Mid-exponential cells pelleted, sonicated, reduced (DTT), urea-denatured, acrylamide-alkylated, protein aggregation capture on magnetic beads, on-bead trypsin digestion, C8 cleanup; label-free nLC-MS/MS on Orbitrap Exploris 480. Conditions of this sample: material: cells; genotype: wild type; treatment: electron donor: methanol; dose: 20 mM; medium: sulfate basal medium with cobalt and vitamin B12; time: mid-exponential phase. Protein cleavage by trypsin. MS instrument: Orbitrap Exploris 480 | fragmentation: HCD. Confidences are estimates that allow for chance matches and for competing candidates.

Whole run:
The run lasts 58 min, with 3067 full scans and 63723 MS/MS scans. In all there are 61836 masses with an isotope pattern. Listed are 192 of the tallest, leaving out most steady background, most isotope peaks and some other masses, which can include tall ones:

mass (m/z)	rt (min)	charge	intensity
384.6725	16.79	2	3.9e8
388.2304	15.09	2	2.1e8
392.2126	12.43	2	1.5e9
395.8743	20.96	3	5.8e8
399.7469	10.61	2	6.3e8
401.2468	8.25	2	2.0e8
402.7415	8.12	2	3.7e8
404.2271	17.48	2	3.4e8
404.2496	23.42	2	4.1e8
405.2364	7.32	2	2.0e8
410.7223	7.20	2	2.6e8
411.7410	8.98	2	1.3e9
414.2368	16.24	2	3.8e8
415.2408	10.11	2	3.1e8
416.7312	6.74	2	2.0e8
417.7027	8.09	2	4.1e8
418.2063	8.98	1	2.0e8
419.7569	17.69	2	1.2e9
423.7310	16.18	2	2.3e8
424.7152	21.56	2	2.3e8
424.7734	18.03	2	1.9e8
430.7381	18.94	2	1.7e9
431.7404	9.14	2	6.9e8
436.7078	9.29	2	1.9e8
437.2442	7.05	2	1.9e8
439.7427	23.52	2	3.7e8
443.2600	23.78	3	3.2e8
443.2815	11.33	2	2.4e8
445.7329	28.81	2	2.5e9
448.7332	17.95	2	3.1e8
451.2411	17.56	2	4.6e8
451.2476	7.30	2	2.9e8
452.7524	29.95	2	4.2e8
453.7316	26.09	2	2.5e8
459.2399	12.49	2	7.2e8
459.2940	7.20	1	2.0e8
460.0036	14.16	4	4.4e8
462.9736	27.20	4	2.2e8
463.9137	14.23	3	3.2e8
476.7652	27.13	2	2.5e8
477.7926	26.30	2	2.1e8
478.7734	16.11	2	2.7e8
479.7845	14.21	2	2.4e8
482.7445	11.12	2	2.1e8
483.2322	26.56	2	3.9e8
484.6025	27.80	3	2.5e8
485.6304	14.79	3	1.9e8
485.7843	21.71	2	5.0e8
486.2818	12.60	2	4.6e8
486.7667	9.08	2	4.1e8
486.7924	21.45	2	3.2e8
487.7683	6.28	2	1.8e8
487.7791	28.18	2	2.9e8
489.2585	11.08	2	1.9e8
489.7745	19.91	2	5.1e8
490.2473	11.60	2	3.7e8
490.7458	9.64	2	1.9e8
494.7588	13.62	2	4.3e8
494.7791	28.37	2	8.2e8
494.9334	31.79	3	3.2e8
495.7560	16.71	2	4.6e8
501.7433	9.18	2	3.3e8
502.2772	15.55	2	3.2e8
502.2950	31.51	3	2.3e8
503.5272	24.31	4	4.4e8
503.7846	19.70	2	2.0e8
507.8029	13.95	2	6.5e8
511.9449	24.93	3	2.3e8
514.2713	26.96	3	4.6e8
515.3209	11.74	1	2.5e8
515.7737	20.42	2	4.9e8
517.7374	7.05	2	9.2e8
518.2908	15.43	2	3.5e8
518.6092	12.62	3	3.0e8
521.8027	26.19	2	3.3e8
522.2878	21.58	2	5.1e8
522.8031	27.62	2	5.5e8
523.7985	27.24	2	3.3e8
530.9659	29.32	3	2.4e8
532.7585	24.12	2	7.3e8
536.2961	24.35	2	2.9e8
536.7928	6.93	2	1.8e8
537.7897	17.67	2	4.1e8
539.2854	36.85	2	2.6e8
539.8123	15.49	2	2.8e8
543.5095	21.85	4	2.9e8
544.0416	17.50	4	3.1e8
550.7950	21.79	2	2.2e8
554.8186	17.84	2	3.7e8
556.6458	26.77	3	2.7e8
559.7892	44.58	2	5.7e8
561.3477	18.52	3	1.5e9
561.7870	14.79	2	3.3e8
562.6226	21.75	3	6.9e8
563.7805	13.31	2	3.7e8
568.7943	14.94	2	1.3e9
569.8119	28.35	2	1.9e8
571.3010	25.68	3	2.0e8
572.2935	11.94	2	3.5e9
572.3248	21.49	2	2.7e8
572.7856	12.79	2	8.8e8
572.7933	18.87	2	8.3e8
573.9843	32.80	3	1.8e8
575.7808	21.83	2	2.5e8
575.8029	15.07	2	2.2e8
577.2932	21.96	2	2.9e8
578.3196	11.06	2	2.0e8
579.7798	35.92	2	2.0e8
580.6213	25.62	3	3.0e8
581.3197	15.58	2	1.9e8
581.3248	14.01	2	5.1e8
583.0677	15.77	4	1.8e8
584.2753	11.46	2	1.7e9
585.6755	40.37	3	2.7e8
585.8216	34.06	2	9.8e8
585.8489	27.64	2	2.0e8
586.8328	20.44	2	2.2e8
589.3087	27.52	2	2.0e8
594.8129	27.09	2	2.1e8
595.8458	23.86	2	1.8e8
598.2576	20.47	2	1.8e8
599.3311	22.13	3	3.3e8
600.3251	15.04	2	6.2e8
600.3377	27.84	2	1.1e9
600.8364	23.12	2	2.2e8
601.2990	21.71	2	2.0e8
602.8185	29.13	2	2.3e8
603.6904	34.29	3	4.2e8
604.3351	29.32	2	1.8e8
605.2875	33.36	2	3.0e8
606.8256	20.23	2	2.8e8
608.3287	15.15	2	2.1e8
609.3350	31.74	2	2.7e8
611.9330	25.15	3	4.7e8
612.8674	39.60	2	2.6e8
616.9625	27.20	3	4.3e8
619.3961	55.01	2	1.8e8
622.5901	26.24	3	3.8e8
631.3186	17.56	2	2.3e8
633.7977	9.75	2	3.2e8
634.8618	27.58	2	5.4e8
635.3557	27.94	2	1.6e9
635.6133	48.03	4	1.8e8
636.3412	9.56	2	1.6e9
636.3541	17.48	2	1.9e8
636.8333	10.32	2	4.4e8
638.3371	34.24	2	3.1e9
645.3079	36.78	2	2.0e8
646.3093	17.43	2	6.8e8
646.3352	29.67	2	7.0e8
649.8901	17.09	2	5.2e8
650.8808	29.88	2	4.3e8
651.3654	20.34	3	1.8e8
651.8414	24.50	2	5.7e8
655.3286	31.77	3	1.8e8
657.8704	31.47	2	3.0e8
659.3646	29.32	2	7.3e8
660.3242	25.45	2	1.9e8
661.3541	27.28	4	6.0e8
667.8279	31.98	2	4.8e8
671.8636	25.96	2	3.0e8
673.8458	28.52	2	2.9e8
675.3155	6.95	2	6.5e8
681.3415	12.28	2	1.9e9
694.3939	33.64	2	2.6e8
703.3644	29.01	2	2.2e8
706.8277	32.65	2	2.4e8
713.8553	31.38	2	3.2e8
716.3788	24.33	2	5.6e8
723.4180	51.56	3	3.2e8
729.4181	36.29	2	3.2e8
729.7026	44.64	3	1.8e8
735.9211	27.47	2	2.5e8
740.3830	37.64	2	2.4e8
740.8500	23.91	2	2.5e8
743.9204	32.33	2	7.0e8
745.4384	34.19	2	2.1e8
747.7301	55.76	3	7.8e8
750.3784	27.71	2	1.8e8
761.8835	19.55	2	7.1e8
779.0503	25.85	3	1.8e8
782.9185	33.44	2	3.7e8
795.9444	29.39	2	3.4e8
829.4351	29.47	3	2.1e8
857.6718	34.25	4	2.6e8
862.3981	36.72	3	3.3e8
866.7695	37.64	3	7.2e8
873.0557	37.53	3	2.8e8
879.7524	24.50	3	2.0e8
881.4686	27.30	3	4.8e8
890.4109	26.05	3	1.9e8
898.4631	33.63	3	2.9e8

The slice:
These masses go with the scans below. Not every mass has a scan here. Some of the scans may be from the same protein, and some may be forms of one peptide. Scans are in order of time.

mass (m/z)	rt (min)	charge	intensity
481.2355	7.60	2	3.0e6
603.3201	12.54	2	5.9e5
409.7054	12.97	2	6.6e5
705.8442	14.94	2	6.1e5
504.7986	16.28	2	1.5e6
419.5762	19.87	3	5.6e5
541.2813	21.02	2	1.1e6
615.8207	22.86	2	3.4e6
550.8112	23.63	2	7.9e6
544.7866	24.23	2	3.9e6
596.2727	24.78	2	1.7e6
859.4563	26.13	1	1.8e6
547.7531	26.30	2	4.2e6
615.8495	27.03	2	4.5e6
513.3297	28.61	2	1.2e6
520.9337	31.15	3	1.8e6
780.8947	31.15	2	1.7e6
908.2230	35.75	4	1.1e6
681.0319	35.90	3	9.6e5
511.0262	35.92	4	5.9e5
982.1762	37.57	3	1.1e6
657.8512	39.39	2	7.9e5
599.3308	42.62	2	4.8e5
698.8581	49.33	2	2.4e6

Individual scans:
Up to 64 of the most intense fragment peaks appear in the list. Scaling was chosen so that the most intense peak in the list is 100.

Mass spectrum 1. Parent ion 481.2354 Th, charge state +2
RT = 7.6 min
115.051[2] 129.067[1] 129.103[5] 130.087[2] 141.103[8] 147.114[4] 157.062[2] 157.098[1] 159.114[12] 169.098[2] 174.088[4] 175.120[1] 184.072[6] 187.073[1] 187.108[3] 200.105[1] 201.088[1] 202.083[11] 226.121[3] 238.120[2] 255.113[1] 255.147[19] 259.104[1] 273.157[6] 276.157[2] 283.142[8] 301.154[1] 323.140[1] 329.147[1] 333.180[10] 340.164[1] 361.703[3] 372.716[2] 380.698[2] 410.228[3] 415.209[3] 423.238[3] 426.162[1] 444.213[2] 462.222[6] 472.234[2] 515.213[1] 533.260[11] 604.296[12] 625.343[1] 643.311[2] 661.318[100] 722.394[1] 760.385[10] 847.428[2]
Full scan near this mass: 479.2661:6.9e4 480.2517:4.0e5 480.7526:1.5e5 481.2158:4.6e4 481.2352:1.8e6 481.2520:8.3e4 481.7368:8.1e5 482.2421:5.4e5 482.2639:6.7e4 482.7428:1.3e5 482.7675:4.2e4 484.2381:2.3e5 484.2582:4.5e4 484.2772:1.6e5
Matched peaks: 115.05: b(2), 129.07: internal GA, 129.10: y(1)-H2O, 130.09: y(1)-NH3, 147.11: y(1), 157.10: internal VG, 159.11: internal SV-CO, 169.10: internal SV-H2O, 174.09: a(3), 184.07: b(3)-H2O, 187.07: internal EG, 187.11: internal SV, 200.11: internal GAA, 201.09: internal AE, 202.08: b(3), 273.16: a(4), 276.16: y(2), 283.14: b(4)-H2O, 301.15: b(4), 329.15: internal GAAE, 333.18: y(3), 340.16: b(5)-H2O, 380.70: y(8)²⁺, 415.21: y(9)-H2O²⁺, 444.21: y(4)-H2O, 462.22: y(4), 472.23: p-H2O²⁺, 533.26: y(5), 604.30: y(6), 643.31: y(7)-H2O, 661.32: y(7), 760.39: y(8), 847.43: y(9)
Peptide call: GGSVGAAEGEK, 99%
From: Acetyl-coenzyme A carboxylase carboxyl transferase subunits beta/alpha (C3Y92_14705, A0A4P6HMF1, Solidesulfovibrio carbinolicus)

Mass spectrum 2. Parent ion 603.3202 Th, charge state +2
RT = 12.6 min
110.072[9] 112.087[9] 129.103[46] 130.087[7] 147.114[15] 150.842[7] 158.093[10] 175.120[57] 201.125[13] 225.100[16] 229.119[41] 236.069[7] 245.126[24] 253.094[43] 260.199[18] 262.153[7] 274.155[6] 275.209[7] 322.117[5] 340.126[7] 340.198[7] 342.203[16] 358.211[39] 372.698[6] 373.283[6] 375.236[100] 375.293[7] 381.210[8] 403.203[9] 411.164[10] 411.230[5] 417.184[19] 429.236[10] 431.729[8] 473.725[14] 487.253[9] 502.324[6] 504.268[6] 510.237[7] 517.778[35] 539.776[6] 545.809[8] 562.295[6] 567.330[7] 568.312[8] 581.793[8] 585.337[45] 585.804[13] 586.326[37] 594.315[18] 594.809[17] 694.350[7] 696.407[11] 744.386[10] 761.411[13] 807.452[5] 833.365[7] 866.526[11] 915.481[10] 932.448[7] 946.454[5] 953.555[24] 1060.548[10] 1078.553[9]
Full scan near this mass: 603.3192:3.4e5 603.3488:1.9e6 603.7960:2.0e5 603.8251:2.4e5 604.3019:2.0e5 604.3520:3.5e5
Matched peaks: 110.07: H immonium, 129.10: y(1)-H2O, 130.09: y(1)-NH3, 147.11: y(1), 225.10: a(2), 253.09: b(2), 260.20: y(2), 322.12: b(3)-H2O, 340.13: b(3), 340.20: y(6)-NH3²⁺, 373.28: y(3), 411.16: b(4), 417.18: b(8)²⁺, 473.73: b(9)²⁺, 502.32: y(4), 510.24: b(5), 545.81: y(10)²⁺, 594.32: p-H2O²⁺, 594.81: p-NH3²⁺, 696.41: y(6), 833.37: b(8), 866.53: y(8), 946.45: b(9), 953.56: y(9)
Peptide call: DHSAVGHEILK, 99%
From: Histidine kinase (C3Y92_11195, A0A4P6HKJ5, Solidesulfovibrio carbinolicus)

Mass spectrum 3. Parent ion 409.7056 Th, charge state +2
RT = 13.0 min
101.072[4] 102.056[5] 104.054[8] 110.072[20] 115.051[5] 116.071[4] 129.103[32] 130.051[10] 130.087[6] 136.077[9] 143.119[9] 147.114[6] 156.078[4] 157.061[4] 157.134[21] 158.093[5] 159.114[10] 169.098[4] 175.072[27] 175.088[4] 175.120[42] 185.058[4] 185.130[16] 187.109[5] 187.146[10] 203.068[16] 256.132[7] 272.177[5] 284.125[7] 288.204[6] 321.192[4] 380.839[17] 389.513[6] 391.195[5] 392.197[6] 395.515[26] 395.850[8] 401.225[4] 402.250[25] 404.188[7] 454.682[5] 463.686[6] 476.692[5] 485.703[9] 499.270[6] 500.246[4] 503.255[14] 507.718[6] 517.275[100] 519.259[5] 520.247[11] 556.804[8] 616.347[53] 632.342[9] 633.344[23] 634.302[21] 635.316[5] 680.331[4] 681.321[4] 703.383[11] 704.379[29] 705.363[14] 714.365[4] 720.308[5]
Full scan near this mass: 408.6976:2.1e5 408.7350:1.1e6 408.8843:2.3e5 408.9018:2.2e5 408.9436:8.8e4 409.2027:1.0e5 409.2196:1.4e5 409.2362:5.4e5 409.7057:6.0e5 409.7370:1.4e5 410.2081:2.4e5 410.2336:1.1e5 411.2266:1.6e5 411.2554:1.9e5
Matched peaks: 158.09: y(1)-NH3, 175.07: a(2), 175.12: y(1), 185.06: b(2)-H2O, 203.07: b(2), 284.13: b(3)-H2O, 288.20: y(2), 402.25: y(3), 499.27: y(4)-H2O, 500.25: y(4)-NH3, 517.28: y(4), 616.35: y(5), 703.38: y(6)
Peptide call: DSVDNLR, 99%
From: Histidine kinase (C3Y92_11195, A0A4P6HKJ5, Solidesulfovibrio carbinolicus)

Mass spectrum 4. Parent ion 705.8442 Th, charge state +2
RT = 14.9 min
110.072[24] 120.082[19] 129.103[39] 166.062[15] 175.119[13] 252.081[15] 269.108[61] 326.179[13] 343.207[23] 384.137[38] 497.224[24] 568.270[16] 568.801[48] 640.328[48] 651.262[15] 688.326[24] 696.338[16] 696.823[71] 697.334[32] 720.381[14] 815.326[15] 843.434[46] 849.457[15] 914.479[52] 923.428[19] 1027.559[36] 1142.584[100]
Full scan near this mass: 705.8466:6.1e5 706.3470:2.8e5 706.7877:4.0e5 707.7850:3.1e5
Matched peaks: 110.07: H immonium, 175.12: y(1), 269.11: b(2), 326.18: y(3)-NH3, 343.21: y(3), 384.14: b(3), 497.22: b(4), 640.33: y(12)²⁺, 697.33: p-NH3²⁺, 843.43: y(8), 914.48: y(9), 1027.56: y(10), 1142.58: y(11)
Peptide call: MHDLASENAVPAR, 99%
From: Histidine kinase (C3Y92_11195, A0A4P6HKJ5, Solidesulfovibrio carbinolicus)

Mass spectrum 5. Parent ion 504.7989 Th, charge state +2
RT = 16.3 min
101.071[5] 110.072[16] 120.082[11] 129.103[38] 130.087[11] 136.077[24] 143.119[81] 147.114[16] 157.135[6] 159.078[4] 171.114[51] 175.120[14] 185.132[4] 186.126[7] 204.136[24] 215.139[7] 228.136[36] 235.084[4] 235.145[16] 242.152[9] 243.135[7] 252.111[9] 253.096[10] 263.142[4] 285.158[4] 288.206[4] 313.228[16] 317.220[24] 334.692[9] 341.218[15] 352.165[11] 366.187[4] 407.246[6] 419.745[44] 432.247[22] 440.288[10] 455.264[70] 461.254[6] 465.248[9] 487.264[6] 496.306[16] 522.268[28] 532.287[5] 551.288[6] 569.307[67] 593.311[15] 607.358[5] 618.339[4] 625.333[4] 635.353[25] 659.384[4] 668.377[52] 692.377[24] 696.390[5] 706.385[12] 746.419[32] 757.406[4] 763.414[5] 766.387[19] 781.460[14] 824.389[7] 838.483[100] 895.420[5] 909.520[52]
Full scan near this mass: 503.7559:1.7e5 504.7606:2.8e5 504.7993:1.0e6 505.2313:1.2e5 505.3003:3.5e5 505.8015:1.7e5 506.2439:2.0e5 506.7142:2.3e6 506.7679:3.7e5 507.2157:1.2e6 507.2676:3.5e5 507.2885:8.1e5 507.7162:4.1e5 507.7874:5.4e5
Matched peaks: 110.07: H immonium, 129.10: y(1)-H2O, 130.09: y(1)-NH3, 143.12: a(2), 147.11: y(1), 171.11: b(2), 186.13: y(2)-H2O, 204.14: y(2), 228.14: b(3), 242.15: internal AGL, 253.10: internal HD, 285.16: y(5)²⁺, 313.23: a(4), 317.22: y(3), 334.69: y(6)²⁺, 341.22: b(4), 352.17: internal VHD, 419.75: y(8)²⁺, 432.25: y(4), 440.29: b(5), 455.26: y(9)²⁺, 465.25: internal LVHD, 569.31: y(5), 668.38: y(6), 692.38: b(7), 781.46: y(7), 838.48: y(8), 909.52: y(9)
Peptide call: VAGLVHDIGK, 99%
From: Histidine kinase (C3Y92_11195, A0A4P6HKJ5, Solidesulfovibrio carbinolicus)

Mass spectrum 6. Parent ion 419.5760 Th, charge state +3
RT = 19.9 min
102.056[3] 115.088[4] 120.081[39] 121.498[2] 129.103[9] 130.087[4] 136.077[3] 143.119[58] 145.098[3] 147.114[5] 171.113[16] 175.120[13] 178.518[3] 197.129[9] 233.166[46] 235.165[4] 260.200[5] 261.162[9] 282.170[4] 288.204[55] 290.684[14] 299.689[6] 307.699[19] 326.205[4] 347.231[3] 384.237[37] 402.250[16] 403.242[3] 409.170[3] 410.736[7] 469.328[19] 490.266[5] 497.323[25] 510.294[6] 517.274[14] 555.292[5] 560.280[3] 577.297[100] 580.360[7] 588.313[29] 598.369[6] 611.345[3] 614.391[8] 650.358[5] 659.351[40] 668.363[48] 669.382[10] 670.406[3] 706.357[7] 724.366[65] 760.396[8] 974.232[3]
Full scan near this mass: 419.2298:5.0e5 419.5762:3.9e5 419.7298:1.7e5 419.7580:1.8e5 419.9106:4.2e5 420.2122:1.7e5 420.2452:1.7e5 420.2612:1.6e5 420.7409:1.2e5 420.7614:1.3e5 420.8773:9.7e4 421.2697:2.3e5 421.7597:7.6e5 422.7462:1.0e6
Matched peaks: 175.12: y(1), 288.20: y(2), 290.68: b(5)-H2O²⁺, 299.69: b(5)²⁺, 326.21: b(6)-H2O²⁺, 384.24: b(3), 402.25: y(3), 469.33: a(4), 497.32: b(4), 517.27: y(4), 580.36: b(5)-H2O, 588.31: y(5), 598.37: b(5), 659.35: y(6), 760.40: y(7)
Peptide call: RLNITAADNLR, 99%
From: Acetyl-coenzyme A carboxylase carboxyl transferase subunits beta/alpha (C3Y92_14705, A0A4P6HMF1, Solidesulfovibrio carbinolicus)

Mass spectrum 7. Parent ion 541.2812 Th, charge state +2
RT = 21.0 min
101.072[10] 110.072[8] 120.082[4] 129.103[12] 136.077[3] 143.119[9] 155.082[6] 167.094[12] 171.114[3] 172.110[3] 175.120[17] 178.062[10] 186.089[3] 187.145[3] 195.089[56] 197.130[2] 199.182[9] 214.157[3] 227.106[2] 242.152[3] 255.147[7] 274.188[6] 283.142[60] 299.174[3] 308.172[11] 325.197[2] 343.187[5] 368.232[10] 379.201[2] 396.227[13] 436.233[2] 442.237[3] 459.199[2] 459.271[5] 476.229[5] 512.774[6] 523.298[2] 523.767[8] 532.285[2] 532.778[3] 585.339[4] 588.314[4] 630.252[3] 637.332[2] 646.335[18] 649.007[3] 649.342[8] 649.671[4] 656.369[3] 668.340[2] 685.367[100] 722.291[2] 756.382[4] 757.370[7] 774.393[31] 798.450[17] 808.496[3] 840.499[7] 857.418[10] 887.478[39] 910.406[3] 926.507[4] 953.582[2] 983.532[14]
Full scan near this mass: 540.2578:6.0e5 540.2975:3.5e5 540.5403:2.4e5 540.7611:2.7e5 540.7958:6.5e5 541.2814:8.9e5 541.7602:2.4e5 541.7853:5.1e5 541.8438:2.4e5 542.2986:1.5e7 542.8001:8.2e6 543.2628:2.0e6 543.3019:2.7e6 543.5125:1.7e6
Matched peaks: 101.07: Q immonium, 110.07: H immonium, 167.09: a(2), 175.12: y(1), 195.09: b(2), 299.17: internal IQG, 308.17: b(3), 436.23: b(4), 459.20: y(3)-NH3, 476.23: y(3), 512.77: y(8)²⁺, 646.34: y(5), 756.38: y(6)-H2O, 757.37: y(6)-NH3, 774.39: y(6), 887.48: y(7)
Peptide call: GHIQGIWDR, 99%
From: Acetyl-coenzyme A carboxylase carboxyl transferase subunits beta/alpha (C3Y92_14705, A0A4P6HMF1, Solidesulfovibrio carbinolicus)

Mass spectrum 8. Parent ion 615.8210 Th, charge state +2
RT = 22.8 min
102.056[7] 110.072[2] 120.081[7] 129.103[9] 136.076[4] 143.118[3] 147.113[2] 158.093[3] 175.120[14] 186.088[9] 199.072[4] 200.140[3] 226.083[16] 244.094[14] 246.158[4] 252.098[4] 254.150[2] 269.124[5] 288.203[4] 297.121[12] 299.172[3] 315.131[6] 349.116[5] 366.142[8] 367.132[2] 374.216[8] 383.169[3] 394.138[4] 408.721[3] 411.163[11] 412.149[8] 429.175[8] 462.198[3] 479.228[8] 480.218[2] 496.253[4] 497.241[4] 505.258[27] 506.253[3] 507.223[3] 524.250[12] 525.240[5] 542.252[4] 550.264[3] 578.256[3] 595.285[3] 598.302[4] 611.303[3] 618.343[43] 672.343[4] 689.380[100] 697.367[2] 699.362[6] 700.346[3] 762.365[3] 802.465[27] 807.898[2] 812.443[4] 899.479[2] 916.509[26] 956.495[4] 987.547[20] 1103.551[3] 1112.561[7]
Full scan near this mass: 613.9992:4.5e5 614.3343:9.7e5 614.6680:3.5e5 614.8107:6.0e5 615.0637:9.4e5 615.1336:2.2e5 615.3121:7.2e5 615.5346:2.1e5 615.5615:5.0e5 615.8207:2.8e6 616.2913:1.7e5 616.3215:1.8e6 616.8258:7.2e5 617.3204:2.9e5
Matched peaks: 102.06: a(1), 158.09: y(1)-NH3, 175.12: y(1), 186.09: internal NA, 226.08: b(2)-H2O, 244.09: b(2), 246.16: y(2), 297.12: b(3)-H2O, 299.17: internal ANI, 315.13: b(3), 374.22: y(3), 411.16: b(4)-H2O, 412.15: b(4)-NH3, 429.18: b(4), 505.26: y(4), 524.25: b(5)-H2O, 595.29: b(6)-H2O, 618.34: y(5), 689.38: y(6), 802.47: y(7), 899.48: y(8)-NH3, 916.51: y(8), 987.55: y(9)
Peptide call: ENANIALMQAR, 99%
From: Acetyl-coenzyme A carboxylase carboxyl transferase subunits beta/alpha (C3Y92_14705, A0A4P6HMF1, Solidesulfovibrio carbinolicus)

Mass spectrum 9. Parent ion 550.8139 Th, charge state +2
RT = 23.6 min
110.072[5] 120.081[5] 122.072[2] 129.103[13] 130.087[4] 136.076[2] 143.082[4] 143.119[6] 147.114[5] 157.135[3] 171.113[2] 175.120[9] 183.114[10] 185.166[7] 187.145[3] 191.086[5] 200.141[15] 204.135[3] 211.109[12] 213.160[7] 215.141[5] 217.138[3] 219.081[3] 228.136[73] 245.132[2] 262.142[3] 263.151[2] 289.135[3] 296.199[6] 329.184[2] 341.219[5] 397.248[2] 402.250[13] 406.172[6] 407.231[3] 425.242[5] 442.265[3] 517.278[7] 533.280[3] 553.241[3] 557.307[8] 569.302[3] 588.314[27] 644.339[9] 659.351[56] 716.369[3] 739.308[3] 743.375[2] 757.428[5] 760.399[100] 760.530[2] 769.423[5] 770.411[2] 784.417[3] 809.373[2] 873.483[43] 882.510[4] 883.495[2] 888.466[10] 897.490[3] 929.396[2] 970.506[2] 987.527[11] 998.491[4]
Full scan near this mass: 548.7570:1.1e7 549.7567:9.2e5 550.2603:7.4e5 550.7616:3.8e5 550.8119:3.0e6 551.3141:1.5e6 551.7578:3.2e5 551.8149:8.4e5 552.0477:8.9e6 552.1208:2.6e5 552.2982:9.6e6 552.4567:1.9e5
Compared with scan 6, this peptide measures about 156.09 Da lighter. The peaks in common include that scan's y(1), y(3), y(4), y(5), y(6) and y(7). Moved by the same mass: scan 6's b(5) to 442.27 (b(4) here).
Matched peaks: 143.08: internal AA, 175.12: y(1), 187.15: internal IT-CO, 200.14: a(2), 211.11: b(2)-NH3, 215.14: internal IT, 228.14: b(2), 329.18: internal NIT, 341.22: b(3), 402.25: y(3), 425.24: b(4)-NH3, 442.27: b(4), 517.28: y(4), 588.31: y(5), 659.35: y(6), 743.38: y(7)-NH3, 760.40: y(7), 873.48: y(8), 970.51: y(9)-NH3, 987.53: y(9)
Peptide call: LNITAADNLR, 90%
From: Acetyl-coenzyme A carboxylase carboxyl transferase subunits beta/alpha (C3Y92_14705, A0A4P6HMF1, Solidesulfovibrio carbinolicus)

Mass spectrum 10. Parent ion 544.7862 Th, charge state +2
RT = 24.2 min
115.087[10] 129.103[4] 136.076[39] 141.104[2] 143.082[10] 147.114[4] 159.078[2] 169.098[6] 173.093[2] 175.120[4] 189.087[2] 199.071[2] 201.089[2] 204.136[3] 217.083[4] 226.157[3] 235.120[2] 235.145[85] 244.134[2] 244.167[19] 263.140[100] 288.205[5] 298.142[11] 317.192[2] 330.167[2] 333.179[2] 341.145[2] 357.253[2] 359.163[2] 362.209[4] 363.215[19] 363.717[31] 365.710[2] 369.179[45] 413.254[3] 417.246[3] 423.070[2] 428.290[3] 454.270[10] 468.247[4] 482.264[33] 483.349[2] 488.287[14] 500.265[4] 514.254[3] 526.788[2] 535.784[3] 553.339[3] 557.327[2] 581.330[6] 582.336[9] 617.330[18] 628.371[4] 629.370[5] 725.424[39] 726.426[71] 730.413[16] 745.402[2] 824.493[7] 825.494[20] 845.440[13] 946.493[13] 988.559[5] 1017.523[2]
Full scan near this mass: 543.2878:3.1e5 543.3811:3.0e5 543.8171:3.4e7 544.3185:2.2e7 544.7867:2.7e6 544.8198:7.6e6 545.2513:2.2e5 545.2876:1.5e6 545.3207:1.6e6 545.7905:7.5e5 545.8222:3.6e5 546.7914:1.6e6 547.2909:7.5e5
Matched peaks: 115.09: a(2), 143.08: b(2), 175.12: y(1), 244.13: b(3), 288.21: y(2), 341.15: b(4)-H2O, 359.16: b(4), 365.71: y(6)²⁺, 417.25: y(3), 488.29: y(4), 500.27: y(9)-H2O²⁺, 535.78: p-H2O²⁺, 617.33: y(5), 730.41: y(6), 845.44: y(7), 946.49: y(8), 1017.52: y(9)
Peptide call: AATDLEAELR, 99%
From: Acetyl-coenzyme A carboxylase carboxyl transferase subunits beta/alpha (C3Y92_14705, A0A4P6HMF1, Solidesulfovibrio carbinolicus)
Probably mixed in: VYVPAEAIPK (2+), giving 147.11: y(1), 244.17: y(2), 263.14: b(2), 357.25: y(3), 362.21: b(3), 428.29: y(4), 628.37: y(6), 725.42: y(7), 824.49: y(8)

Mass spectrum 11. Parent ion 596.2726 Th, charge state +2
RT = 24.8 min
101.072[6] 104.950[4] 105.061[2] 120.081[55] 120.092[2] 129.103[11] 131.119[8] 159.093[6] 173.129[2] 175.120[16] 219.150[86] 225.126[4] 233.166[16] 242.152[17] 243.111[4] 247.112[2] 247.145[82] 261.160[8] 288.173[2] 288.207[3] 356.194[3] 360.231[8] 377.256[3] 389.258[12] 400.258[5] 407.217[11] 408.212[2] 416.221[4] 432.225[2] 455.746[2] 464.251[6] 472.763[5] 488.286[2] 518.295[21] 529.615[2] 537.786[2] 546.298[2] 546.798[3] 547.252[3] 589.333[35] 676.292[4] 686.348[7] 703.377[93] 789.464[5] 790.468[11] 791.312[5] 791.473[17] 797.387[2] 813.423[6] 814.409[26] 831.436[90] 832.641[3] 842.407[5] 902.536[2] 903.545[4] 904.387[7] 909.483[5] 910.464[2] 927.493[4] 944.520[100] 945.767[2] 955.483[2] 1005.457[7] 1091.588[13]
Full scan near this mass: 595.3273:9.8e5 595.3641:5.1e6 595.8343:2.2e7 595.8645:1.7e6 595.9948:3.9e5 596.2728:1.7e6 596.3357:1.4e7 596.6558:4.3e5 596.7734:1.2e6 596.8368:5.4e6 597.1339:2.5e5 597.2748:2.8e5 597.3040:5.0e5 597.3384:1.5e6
Matched peaks: 159.09: W immonium, 175.12: y(1), 432.23: y(4), 547.25: y(5), 676.29: y(6), 791.31: y(7), 904.39: y(8), 1005.46: y(9)
Peptide call: WTLDEDAADR, 90%
From: Acetyl-coenzyme A carboxylase carboxyl transferase subunits beta/alpha (C3Y92_14705, A0A4P6HMF1, Solidesulfovibrio carbinolicus)
Probably mixed in: VFLQNAETIR (2+), giving 247.15: b(2), 288.21: y(2), 360.23: b(3), 488.29: b(4), 518.30: y(4), 589.33: y(5), 703.38: y(6), 831.44: y(7), 944.52: y(8), 1091.59: y(9)

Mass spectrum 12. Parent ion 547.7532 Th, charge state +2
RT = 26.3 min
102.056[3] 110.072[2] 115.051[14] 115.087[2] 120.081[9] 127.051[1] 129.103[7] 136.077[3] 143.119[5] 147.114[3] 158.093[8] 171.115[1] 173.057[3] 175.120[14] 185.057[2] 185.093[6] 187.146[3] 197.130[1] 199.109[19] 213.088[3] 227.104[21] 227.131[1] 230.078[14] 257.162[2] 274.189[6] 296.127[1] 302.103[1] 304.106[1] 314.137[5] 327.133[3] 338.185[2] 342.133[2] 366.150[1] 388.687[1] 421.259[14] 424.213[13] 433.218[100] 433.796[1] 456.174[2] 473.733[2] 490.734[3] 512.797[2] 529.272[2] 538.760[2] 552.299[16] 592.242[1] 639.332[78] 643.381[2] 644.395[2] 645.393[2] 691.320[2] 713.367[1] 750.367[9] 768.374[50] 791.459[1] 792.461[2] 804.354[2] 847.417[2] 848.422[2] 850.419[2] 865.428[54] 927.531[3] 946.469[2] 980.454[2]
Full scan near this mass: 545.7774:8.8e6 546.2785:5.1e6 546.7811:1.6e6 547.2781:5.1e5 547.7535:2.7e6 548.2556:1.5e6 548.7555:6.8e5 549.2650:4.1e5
Matched peaks: 102.06: E immonium, 115.05: b(2), 120.08: F immonium, 158.09: y(1)-NH3, 173.06: internal GD, 175.12: y(1), 185.09: internal DP-CO, 199.11: internal PE-CO, 213.09: internal DP, 227.10: internal PE, 230.08: b(3), 257.16: y(2)-NH3, 274.19: y(2), 296.13: internal PES-H2O, 314.14: internal PES, 327.13: b(4), 342.13: internal DPE, 366.15: internal SMF, 421.26: y(3), 424.21: y(7)-H2O²⁺, 433.22: y(7)²⁺, 456.17: b(5), 490.73: y(8)²⁺, 552.30: y(4), 639.33: y(5), 691.32: internal PESMFV, 750.37: y(6)-H2O, 768.37: y(6), 847.42: y(7)-H2O, 848.42: y(7)-H2O M+1, 865.43: y(7), 980.45: y(8)
Peptide call: GGDPESMFVR, 99%
From: Acetyl-coenzyme A carboxylase carboxyl transferase subunits beta/alpha (C3Y92_14705, A0A4P6HMF1, Solidesulfovibrio carbinolicus)

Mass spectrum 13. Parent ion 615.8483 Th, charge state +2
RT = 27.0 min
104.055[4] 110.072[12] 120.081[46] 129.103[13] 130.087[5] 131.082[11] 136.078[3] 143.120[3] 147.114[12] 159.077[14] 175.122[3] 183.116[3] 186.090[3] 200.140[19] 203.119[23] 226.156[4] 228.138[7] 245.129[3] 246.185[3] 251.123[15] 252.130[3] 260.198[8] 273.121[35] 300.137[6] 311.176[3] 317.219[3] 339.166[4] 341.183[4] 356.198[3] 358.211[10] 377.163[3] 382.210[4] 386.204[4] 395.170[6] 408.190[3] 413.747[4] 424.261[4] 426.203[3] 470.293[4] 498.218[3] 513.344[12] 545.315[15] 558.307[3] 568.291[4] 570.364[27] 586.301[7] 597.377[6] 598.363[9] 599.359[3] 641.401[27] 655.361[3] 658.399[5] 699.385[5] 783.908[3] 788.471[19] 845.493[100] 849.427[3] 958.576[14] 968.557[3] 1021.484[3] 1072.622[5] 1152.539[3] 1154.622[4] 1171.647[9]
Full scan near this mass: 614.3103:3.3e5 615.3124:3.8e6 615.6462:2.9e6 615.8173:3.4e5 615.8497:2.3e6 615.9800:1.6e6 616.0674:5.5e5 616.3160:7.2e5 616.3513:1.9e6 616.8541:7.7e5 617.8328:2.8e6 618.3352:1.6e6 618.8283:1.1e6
Matched peaks: 120.08: F immonium, 129.10: y(1)-H2O, 130.09: y(1)-NH3, 131.08: a(2), 147.11: y(1), 159.08: b(2), 186.09: internal AN, 245.13: a(3), 260.20: y(2), 273.12: b(3), 311.18: internal GPGV, 356.20: internal ANIG, 358.21: a(4), 386.20: b(4), 426.20: b(5)-NH3, 513.34: y(5), 570.36: y(6), 641.40: y(7), 788.47: y(8), 845.49: y(9), 958.58: y(10), 1072.62: y(11)
Peptide call: SANIGFAGPGVIK, 99%
From: Acetyl-coenzyme A carboxylase carboxyl transferase subunits beta/alpha (C3Y92_14705, A0A4P6HMF1, Solidesulfovibrio carbinolicus)
Probably mixed in: FMEQHPETSVLPMAVK (3+), giving 246.19: y(2), 317.22: y(3), 545.32: y(5), 658.40: y(6), 1171.65: y(11)

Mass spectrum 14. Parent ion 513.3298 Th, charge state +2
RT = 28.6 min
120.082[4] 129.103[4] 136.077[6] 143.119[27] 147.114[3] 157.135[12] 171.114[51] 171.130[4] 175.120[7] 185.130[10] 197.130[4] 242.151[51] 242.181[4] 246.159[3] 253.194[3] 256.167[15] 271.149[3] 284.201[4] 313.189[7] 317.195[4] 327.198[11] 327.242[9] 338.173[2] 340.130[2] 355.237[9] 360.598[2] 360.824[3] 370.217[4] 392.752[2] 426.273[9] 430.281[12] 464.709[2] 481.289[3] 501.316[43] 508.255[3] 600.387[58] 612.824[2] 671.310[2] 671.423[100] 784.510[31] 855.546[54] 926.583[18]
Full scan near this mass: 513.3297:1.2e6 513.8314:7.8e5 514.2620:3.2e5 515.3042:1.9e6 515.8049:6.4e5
Matched peaks: 143.12: a(2), 157.14: internal AL-CO, 171.11: b(2), 175.12: y(1), 185.13: internal AL, 242.15: b(3), 246.16: y(2), 256.17: internal AAL, 317.20: y(3), 327.24: a(4), 355.24: b(4), 426.27: b(5), 430.28: y(4), 501.32: y(5), 600.39: y(6), 671.42: y(7), 784.51: y(8), 855.55: y(9), 926.58: y(10)
Peptide call: VAALAVALAAR, 99%
From: Histidine kinase (C3Y92_11195, A0A4P6HKJ5, Solidesulfovibrio carbinolicus)

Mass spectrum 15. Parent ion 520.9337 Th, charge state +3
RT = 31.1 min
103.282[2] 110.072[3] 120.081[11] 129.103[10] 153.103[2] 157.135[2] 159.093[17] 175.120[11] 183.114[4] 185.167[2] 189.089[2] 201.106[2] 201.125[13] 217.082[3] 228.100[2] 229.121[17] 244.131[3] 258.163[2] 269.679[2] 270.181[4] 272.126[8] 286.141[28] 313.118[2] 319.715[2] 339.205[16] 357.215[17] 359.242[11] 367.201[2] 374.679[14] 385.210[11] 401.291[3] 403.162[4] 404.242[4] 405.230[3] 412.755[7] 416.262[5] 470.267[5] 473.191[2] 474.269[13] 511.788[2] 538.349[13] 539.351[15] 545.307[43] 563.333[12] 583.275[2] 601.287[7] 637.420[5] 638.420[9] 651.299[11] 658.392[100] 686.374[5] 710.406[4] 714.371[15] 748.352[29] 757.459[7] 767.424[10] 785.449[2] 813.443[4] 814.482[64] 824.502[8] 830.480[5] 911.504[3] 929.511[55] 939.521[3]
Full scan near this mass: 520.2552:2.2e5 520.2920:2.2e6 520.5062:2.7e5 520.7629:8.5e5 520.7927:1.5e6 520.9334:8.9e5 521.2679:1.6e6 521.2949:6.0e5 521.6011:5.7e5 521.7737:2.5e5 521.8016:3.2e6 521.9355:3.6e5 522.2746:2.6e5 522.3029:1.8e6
Matched peaks: 175.12: y(1), 339.21: b(3)-H2O, 357.22: b(3), 374.68: y(6)²⁺, 405.23: y(3), 583.28: b(5)-H2O, 601.29: b(5), 651.30: y(5), 686.37: a(6), 714.37: b(6), 748.35: y(6), 785.45: a(7), 813.44: b(7)
Peptide call: KLDDELVPMDMVR, 99%
From: Acetyl-coenzyme A carboxylase carboxyl transferase subunits beta/alpha (C3Y92_14705, A0A4P6HMF1, Solidesulfovibrio carbinolicus)
Probably mixed in: TDWVHLLR (2+), giving 217.08: b(2), 401.29: y(3), 403.16: b(3), 538.35: y(4), 637.42: y(5)

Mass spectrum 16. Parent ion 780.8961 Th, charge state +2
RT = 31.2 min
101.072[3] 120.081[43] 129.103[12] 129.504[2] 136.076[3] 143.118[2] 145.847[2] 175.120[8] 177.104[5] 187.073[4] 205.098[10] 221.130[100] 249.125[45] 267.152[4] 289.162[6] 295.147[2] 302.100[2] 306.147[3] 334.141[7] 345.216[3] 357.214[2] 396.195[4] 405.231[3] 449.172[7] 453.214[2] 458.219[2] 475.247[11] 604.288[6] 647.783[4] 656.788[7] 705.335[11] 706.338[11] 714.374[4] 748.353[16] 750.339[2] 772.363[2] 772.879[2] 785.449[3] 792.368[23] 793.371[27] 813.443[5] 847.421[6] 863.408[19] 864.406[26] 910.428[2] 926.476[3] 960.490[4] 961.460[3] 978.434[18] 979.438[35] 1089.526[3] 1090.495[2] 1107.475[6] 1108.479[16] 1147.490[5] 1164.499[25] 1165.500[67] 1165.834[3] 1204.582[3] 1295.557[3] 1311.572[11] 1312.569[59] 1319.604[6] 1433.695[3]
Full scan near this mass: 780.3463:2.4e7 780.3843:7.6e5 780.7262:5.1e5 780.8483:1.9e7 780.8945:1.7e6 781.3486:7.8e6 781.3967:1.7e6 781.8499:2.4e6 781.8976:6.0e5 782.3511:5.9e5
The same neutral mass as scan 15, at another charge and at about the same time. Recurring here: scan 15's b(3), b(6), b(7), y(1), y(3) and y(6).
Matched peaks: 175.12: y(1), 357.21: b(3), 405.23: y(3), 714.37: b(6), 748.35: y(6), 785.45: a(7), 813.44: b(7), 847.42: y(7), 960.49: y(8), 1089.53: y(9), 1204.58: y(10), 1319.60: y(11)
Peptide call: KLDDELVPMDMVR, 90%
From: Acetyl-coenzyme A carboxylase carboxyl transferase subunits beta/alpha (C3Y92_14705, A0A4P6HMF1, Solidesulfovibrio carbinolicus)
Probably mixed in: TFFGEDASTEWNR (2+), giving 249.13: b(2), 289.16: y(2), 396.20: b(3), 453.21: b(4), 475.25: y(3), 604.29: y(4), 705.34: y(5), 792.37: y(6), 863.41: y(7), 978.43: y(8), 1107.48: y(9), 1164.50: y(10), 1311.57: y(11)

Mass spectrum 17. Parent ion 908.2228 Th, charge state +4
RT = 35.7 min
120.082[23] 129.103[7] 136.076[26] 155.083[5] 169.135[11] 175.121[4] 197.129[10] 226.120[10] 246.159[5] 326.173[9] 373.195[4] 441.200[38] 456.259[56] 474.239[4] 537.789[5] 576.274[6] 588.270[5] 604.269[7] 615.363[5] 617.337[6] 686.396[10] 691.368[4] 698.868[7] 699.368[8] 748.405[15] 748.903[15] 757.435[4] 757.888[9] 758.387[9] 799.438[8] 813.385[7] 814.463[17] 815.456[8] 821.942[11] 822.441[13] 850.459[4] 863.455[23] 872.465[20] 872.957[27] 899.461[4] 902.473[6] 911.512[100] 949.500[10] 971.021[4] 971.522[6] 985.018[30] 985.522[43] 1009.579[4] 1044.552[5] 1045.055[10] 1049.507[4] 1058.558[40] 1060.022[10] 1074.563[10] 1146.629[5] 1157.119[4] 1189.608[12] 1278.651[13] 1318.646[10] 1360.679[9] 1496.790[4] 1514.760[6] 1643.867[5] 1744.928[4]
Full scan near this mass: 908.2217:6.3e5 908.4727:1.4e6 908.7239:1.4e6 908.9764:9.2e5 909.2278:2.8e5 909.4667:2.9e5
Matched peaks: 120.08: F immonium, 136.08: Y immonium, 155.08: internal PG, 169.14: internal PV-CO, 175.12: y(1), 197.13: internal PV, 226.12: internal PGA, 246.16: y(2), 326.17: internal PVE, 441.20: internal PVED, 456.26: y(9)²⁺, 537.79: y(10)²⁺, 604.27: internal PVEDY, 615.36: y(5), 617.34: b(11)²⁺, 686.40: y(6), 698.87: b(12)²⁺, 699.37: b(12)²⁺ M+1, 748.41: b(13)²⁺, 748.90: b(13)²⁺ M+1, 757.44: y(7), 757.89: y(14)²⁺, 758.39: y(14)²⁺ M+1, 799.44: b(7), 814.46: y(8), 821.94: b(14)²⁺, 822.44: b(14)²⁺ M+1, 863.46: b(15)-H2O²⁺, 872.47: b(15)²⁺, 911.51: y(9), 949.50: b(17)²⁺, 985.02: b(18)²⁺, 985.52: b(18)²⁺ M+1, 1009.58: b(9), 1058.56: b(19)²⁺, 1074.56: y(10), 1146.63: b(10), 1189.61: y(11), 1278.65: b(23)²⁺, 1318.65: y(12), 1514.76: y(14)
Peptide call: VAETERIPIHSYVFTPGAFPVEDYPGAAQQIAR, 99%
From: Acetyl-coenzyme A carboxylase carboxyl transferase subunits beta/alpha (C3Y92_14705, A0A4P6HMF1, Solidesulfovibrio carbinolicus)

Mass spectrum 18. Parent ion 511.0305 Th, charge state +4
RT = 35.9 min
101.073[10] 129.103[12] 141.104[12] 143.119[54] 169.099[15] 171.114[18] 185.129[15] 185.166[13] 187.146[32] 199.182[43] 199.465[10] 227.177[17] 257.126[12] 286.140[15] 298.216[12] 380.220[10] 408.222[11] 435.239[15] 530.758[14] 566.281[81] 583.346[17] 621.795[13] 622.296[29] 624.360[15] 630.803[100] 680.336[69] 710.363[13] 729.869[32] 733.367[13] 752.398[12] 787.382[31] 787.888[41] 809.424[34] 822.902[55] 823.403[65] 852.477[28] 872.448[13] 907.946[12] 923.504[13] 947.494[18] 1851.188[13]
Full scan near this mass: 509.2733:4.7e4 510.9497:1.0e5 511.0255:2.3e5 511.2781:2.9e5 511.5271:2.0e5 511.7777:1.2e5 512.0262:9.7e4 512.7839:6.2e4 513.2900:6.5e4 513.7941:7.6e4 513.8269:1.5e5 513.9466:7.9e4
Matched peaks: 143.12: internal AV-CO, 171.11: internal AV, 185.13: internal LA, 199.18: a(2), 227.18: b(2), 286.14: internal VAD, 298.22: b(3), 408.22: y(6)²⁺, 435.24: y(3), 530.76: y(8)²⁺, 566.28: y(9)²⁺, 583.35: b(6), 621.80: y(10)-H2O²⁺, 622.30: y(10)-NH3²⁺, 630.80: y(10)²⁺, 680.34: y(11)²⁺, 729.87: y(12)²⁺, 787.38: y(13)²⁺, 787.89: y(13)²⁺ M+1, 822.90: y(14)²⁺, 823.40: y(14)²⁺ M+1, 872.45: y(15)²⁺, 907.95: y(16)²⁺
Peptide call: LLAVADVVEAMNSHRPYR, 90%
From: Histidine kinase (C3Y92_11195, A0A4P6HKJ5, Solidesulfovibrio carbinolicus)

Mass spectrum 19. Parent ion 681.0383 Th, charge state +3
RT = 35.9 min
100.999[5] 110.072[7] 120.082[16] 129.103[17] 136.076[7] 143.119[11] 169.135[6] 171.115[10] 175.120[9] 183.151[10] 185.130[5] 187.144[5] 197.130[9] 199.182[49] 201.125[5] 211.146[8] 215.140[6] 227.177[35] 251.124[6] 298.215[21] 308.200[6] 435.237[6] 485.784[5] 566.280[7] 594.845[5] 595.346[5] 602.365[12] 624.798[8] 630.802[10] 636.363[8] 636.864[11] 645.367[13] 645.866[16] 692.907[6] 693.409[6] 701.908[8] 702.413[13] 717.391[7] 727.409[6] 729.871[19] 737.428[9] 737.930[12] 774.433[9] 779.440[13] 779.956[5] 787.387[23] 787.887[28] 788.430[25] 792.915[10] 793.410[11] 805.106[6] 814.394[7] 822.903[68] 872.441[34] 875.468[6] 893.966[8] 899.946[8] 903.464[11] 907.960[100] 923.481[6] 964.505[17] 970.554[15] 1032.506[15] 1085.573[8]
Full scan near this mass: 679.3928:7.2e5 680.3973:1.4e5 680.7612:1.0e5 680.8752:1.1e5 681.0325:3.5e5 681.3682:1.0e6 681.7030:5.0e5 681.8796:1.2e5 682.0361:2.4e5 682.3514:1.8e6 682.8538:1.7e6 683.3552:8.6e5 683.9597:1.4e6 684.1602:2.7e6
Same neutral mass as scan 18, at another charge and at about the same time. The peaks in common include scan 18's y(3), y(9)²⁺, y(10)²⁺, y(12)²⁺, y(13)²⁺, y(14)²⁺, y(15)²⁺ and y(16)²⁺.
Matched peaks: 110.07: H immonium, 136.08: Y immonium, 143.12: internal AV-CO, 171.12: internal AV, 175.12: y(1), 185.13: internal LA, 199.18: a(2), 227.18: b(2), 298.22: b(3), 435.24: y(3), 566.28: y(9)²⁺, 630.80: y(10)²⁺, 729.87: y(12)²⁺, 787.39: y(13)²⁺, 787.89: y(13)²⁺ M+1, 814.39: y(14)-NH3²⁺, 822.90: y(14)²⁺, 872.44: y(15)²⁺, 907.96: y(16)²⁺, 964.51: y(17)²⁺
Peptide call: LLAVADVVEAMNSHRPYR, 90%
From: Histidine kinase (C3Y92_11195, A0A4P6HKJ5, Solidesulfovibrio carbinolicus)

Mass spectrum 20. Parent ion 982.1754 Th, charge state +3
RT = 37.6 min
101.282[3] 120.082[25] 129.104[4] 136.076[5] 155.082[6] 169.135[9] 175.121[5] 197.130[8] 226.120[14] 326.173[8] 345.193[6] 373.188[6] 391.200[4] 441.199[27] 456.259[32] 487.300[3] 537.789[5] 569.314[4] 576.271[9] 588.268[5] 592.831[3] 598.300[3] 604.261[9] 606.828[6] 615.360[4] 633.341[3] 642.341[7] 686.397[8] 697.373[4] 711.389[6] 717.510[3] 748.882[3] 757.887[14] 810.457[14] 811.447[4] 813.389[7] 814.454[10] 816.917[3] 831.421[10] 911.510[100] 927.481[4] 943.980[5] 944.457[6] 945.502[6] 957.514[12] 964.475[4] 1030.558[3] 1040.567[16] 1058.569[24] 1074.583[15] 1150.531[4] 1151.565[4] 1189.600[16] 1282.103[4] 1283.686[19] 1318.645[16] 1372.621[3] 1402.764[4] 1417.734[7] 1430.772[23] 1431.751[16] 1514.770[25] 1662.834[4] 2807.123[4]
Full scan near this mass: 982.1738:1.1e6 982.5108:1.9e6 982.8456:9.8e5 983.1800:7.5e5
Relative to scan 17, this peptide measures about 685.36 Da lighter. Recurring here: scan 17's y(9), y(9)²⁺, y(10), y(10)²⁺, y(11), y(12), y(14) and y(14)²⁺. Moved by the same mass, divided by the ion's charge: that scan's b(17)²⁺ to 606.83 (b(11)²⁺ here), b(18)²⁺ to 642.34 (b(12)²⁺ here).
Matched peaks: 120.08: F immonium, 136.08: Y immonium, 155.08: internal PG, 169.14: internal PV-CO, 175.12: y(1), 197.13: internal PV, 226.12: internal PGA, 326.17: internal PVE, 373.19: internal PGAF, 441.20: internal PVED, 456.26: y(9)²⁺, 487.30: y(4), 537.79: y(10)²⁺, 569.31: b(10)-H2O²⁺, 598.30: internal PIHSY, 604.26: internal PVEDY, 606.83: b(11)²⁺, 615.36: y(5), 633.34: b(12)-H2O²⁺, 642.34: b(12)²⁺, 686.40: y(6), 697.37: internal PIHSYV, 711.39: b(6), 748.88: y(14)-H2O²⁺, 757.89: y(14)²⁺, 810.46: b(7), 814.45: y(8), 831.42: y(15)²⁺, 911.51: y(9), 943.98: y(18)²⁺, 957.51: b(8), 1040.57: b(9)-H2O, 1058.57: b(9), 1074.58: y(10), 1189.60: y(11), 1283.69: b(12), 1318.65: y(12), 1402.76: a(13), 1430.77: b(13), 1514.77: y(14)
Peptide call: IPIHSYVFTPGAFPVEDYPGAAQQIAR, 99%
From: Acetyl-coenzyme A carboxylase carboxyl transferase subunits beta/alpha (C3Y92_14705, A0A4P6HMF1, Solidesulfovibrio carbinolicus)

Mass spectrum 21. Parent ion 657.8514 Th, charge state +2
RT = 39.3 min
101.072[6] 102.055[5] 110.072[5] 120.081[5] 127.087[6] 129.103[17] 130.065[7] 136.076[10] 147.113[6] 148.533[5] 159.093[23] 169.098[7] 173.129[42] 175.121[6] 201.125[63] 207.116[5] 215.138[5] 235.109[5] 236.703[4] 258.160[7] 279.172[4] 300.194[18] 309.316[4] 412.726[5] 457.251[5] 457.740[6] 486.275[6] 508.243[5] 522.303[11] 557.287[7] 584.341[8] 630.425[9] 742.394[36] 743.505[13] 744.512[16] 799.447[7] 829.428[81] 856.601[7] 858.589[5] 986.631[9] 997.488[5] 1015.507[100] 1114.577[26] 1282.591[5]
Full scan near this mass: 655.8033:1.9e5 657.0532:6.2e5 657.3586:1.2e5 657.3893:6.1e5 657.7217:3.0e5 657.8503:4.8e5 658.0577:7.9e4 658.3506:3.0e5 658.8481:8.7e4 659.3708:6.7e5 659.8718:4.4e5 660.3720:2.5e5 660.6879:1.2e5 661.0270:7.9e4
Matched peaks: 120.08: F immonium, 136.08: Y immonium, 159.09: W immonium, 173.13: a(2), 175.12: y(1), 201.13: b(2), 207.12: internal SF-CO, 235.11: internal SF, 300.19: b(3), 486.28: b(4), 522.30: y(4), 742.39: y(6), 829.43: y(7), 997.49: y(8)-H2O, 1015.51: y(8), 1114.58: y(9)
Peptide call: SLVWSGYSFIR, 99%
From: Acetyl-coenzyme A carboxylase carboxyl transferase subunits beta/alpha (C3Y92_14705, A0A4P6HMF1, Solidesulfovibrio carbinolicus)

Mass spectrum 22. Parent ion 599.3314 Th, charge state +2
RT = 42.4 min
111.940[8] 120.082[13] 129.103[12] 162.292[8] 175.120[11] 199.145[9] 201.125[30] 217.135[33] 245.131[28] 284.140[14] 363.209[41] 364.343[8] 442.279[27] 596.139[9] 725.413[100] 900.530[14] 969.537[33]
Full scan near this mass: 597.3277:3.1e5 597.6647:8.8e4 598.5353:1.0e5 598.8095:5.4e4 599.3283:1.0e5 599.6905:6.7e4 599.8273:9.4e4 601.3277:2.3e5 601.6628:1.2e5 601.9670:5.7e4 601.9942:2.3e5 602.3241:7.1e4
Matched peaks: 120.08: F immonium, 175.12: y(1), 201.13: a(2), 217.14: internal PF-CO, 245.13: internal PF, 284.14: internal PW, 363.21: y(6)²⁺, 442.28: y(4), 725.41: y(6), 969.54: y(8)
Peptide call: DIPFPWPVAR, 90%
From: Histidine kinase (C3Y92_11195, A0A4P6HKJ5, Solidesulfovibrio carbinolicus)

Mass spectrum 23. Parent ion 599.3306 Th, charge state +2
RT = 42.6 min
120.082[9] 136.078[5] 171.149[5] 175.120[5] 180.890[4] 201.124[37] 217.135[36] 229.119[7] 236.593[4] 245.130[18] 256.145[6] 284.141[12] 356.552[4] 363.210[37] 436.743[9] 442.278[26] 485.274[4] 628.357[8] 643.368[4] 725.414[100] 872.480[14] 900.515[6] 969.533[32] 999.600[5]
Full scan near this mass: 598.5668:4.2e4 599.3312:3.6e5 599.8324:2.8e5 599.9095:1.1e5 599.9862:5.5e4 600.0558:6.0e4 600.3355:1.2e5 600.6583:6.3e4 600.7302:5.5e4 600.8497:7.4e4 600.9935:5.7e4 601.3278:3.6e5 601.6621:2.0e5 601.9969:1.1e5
The same precursor as scan 22 and at about the same time. The peaks in common include that scan's y(1), y(4), y(6), y(6)²⁺ and y(8).
Matched peaks: 120.08: F immonium, 175.12: y(1), 201.12: a(2), 217.14: internal PF-CO, 229.12: b(2), 245.13: internal PF, 256.15: internal PW-CO, 284.14: internal PW, 363.21: y(6)²⁺, 436.74: y(7)²⁺, 442.28: y(4), 485.27: y(8)²⁺, 628.36: y(5), 725.41: y(6), 872.48: y(7), 969.53: y(8)
Peptide call: DIPFPWPVAR, 99%
From: Histidine kinase (C3Y92_11195, A0A4P6HKJ5, Solidesulfovibrio carbinolicus)

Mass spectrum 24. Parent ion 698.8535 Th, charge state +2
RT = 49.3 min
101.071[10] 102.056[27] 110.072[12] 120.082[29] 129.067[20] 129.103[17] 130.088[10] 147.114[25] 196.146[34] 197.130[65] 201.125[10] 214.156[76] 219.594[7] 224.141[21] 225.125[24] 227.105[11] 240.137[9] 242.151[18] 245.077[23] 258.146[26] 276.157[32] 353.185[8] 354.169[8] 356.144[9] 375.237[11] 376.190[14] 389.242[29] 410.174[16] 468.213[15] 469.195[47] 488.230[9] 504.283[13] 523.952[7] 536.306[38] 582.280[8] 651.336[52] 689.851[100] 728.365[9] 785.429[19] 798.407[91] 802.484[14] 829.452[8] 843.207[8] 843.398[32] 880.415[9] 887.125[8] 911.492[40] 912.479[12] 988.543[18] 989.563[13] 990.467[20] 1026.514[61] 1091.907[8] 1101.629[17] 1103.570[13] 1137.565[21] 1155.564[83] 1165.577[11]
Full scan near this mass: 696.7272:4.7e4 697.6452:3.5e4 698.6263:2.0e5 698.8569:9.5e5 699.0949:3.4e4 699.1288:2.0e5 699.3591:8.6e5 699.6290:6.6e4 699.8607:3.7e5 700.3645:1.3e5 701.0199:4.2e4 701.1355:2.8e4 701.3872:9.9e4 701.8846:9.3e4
Matched peaks: 101.07: a(1), 102.06: E immonium, 120.08: F immonium, 129.10: y(1)-H2O, 130.09: y(1)-NH3, 147.11: y(1), 214.16: a(2), 224.14: b(2)-H2O, 225.13: b(2)-NH3, 242.15: b(2), 245.08: internal ED, 258.15: y(2)-H2O, 276.16: y(2), 353.19: b(3)-H2O, 354.17: b(3)-NH3, 376.19: internal DLF, 389.24: y(3), 410.17: internal FDF, 468.21: b(4)-H2O, 469.20: b(4)-NH3, 536.31: y(4), 582.28: b(5)-NH3, 651.34: y(5), 689.85: p-H2O²⁺, 728.37: b(6)-H2O, 798.41: y(6), 843.40: b(7)-H2O, 911.49: y(7), 990.47: b(8)-H2O, 1026.51: y(8), 1137.57: y(9)-H2O, 1155.56: y(9)
Peptide call: QIEDLFDFLEK, 90%
From: Acetyl-coenzyme A carboxylase carboxyl transferase subunits beta/alpha (C3Y92_14705, A0A4P6HMF1, Solidesulfovibrio carbinolicus)
Probably mixed in: TSDFLHHLLASPEELLDAGLKESLR (4+), giving 375.24: y(3), 504.28: y(4), 802.48: y(7), 988.54: y(9), 1101.63: y(10)

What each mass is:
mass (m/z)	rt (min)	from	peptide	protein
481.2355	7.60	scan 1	GGSVGAAEGEK	Acetyl-coenzyme A carboxylase carboxyl transferase subunits beta/alpha (A0A4P6HMF1)
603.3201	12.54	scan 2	DHSAVGHEILK	Histidine kinase (A0A4P6HKJ5)
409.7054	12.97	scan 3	DSVDNLR	Histidine kinase (A0A4P6HKJ5)
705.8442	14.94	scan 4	MHDLASENAVPAR	Histidine kinase (A0A4P6HKJ5)
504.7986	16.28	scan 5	VAGLVHDIGK	Histidine kinase (A0A4P6HKJ5)
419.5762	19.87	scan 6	RLNITAADNLR	Acetyl-coenzyme A carboxylase carboxyl transferase subunits beta/alpha (A0A4P6HMF1)
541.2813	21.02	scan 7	GHIQGIWDR	Acetyl-coenzyme A carboxylase carboxyl transferase subunits beta/alpha (A0A4P6HMF1)
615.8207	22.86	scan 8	ENANIALMQAR	Acetyl-coenzyme A carboxylase carboxyl transferase subunits beta/alpha (A0A4P6HMF1)
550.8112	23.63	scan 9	LNITAADNLR	Acetyl-coenzyme A carboxylase carboxyl transferase subunits beta/alpha (A0A4P6HMF1)
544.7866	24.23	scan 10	AATDLEAELR	Acetyl-coenzyme A carboxylase carboxyl transferase subunits beta/alpha (A0A4P6HMF1)
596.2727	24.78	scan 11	WTLDEDAADR	Acetyl-coenzyme A carboxylase carboxyl transferase subunits beta/alpha (A0A4P6HMF1)
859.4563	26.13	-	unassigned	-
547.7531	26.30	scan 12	GGDPESMFVR	Acetyl-coenzyme A carboxylase carboxyl transferase subunits beta/alpha (A0A4P6HMF1)
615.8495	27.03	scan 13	SANIGFAGPGVIK	Acetyl-coenzyme A carboxylase carboxyl transferase subunits beta/alpha (A0A4P6HMF1)
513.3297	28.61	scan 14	VAALAVALAAR	Histidine kinase (A0A4P6HKJ5)
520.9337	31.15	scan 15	KLDDELVPMDMVR	Acetyl-coenzyme A carboxylase carboxyl transferase subunits beta/alpha (A0A4P6HMF1)
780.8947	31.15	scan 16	KLDDELVPMDMVR	Acetyl-coenzyme A carboxylase carboxyl transferase subunits beta/alpha (A0A4P6HMF1)
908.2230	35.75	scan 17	VAETERIPIHSYVFTPGAFPVEDYPGAAQQIAR	Acetyl-coenzyme A carboxylase carboxyl transferase subunits beta/alpha (A0A4P6HMF1)
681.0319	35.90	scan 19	LLAVADVVEAMNSHRPYR	Histidine kinase (A0A4P6HKJ5)
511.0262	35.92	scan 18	LLAVADVVEAMNSHRPYR	Histidine kinase (A0A4P6HKJ5)
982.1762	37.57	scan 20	IPIHSYVFTPGAFPVEDYPGAAQQIAR	Acetyl-coenzyme A carboxylase carboxyl transferase subunits beta/alpha (A0A4P6HMF1)
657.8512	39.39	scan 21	SLVWSGYSFIR	Acetyl-coenzyme A carboxylase carboxyl transferase subunits beta/alpha (A0A4P6HMF1)
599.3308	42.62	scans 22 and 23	DIPFPWPVAR	Histidine kinase (A0A4P6HKJ5)
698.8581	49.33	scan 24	QIEDLFDFLEK	Acetyl-coenzyme A carboxylase carboxyl transferase subunits beta/alpha (A0A4P6HMF1)

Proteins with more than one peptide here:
- Scans 1, 6, 7, 8, 9, 10, 11, 12, 13, 15, 16, 17, 20, 21 and 24: 14 peptides of Acetyl-coenzyme A carboxylase carboxyl transferase subunits beta/alpha (C3Y92_14705, A0A4P6HMF1, Solidesulfovibrio carbinolicus). These scans cover residues 25-35, 57-80, 169-201, 274-284, 341-360, 393-403, 417-426, 593-603, 685-697 and 718-726 of its 748 residues.
- Scans 2, 3, 4, 5, 14, 18, 19, 22 and 23: 7 peptides of Histidine kinase (C3Y92_11195, A0A4P6HKJ5, Solidesulfovibrio carbinolicus). These scans cover residues 1-13, 255-261, 289-299, 312-321, 345-365 and 394-411 of its 450 residues.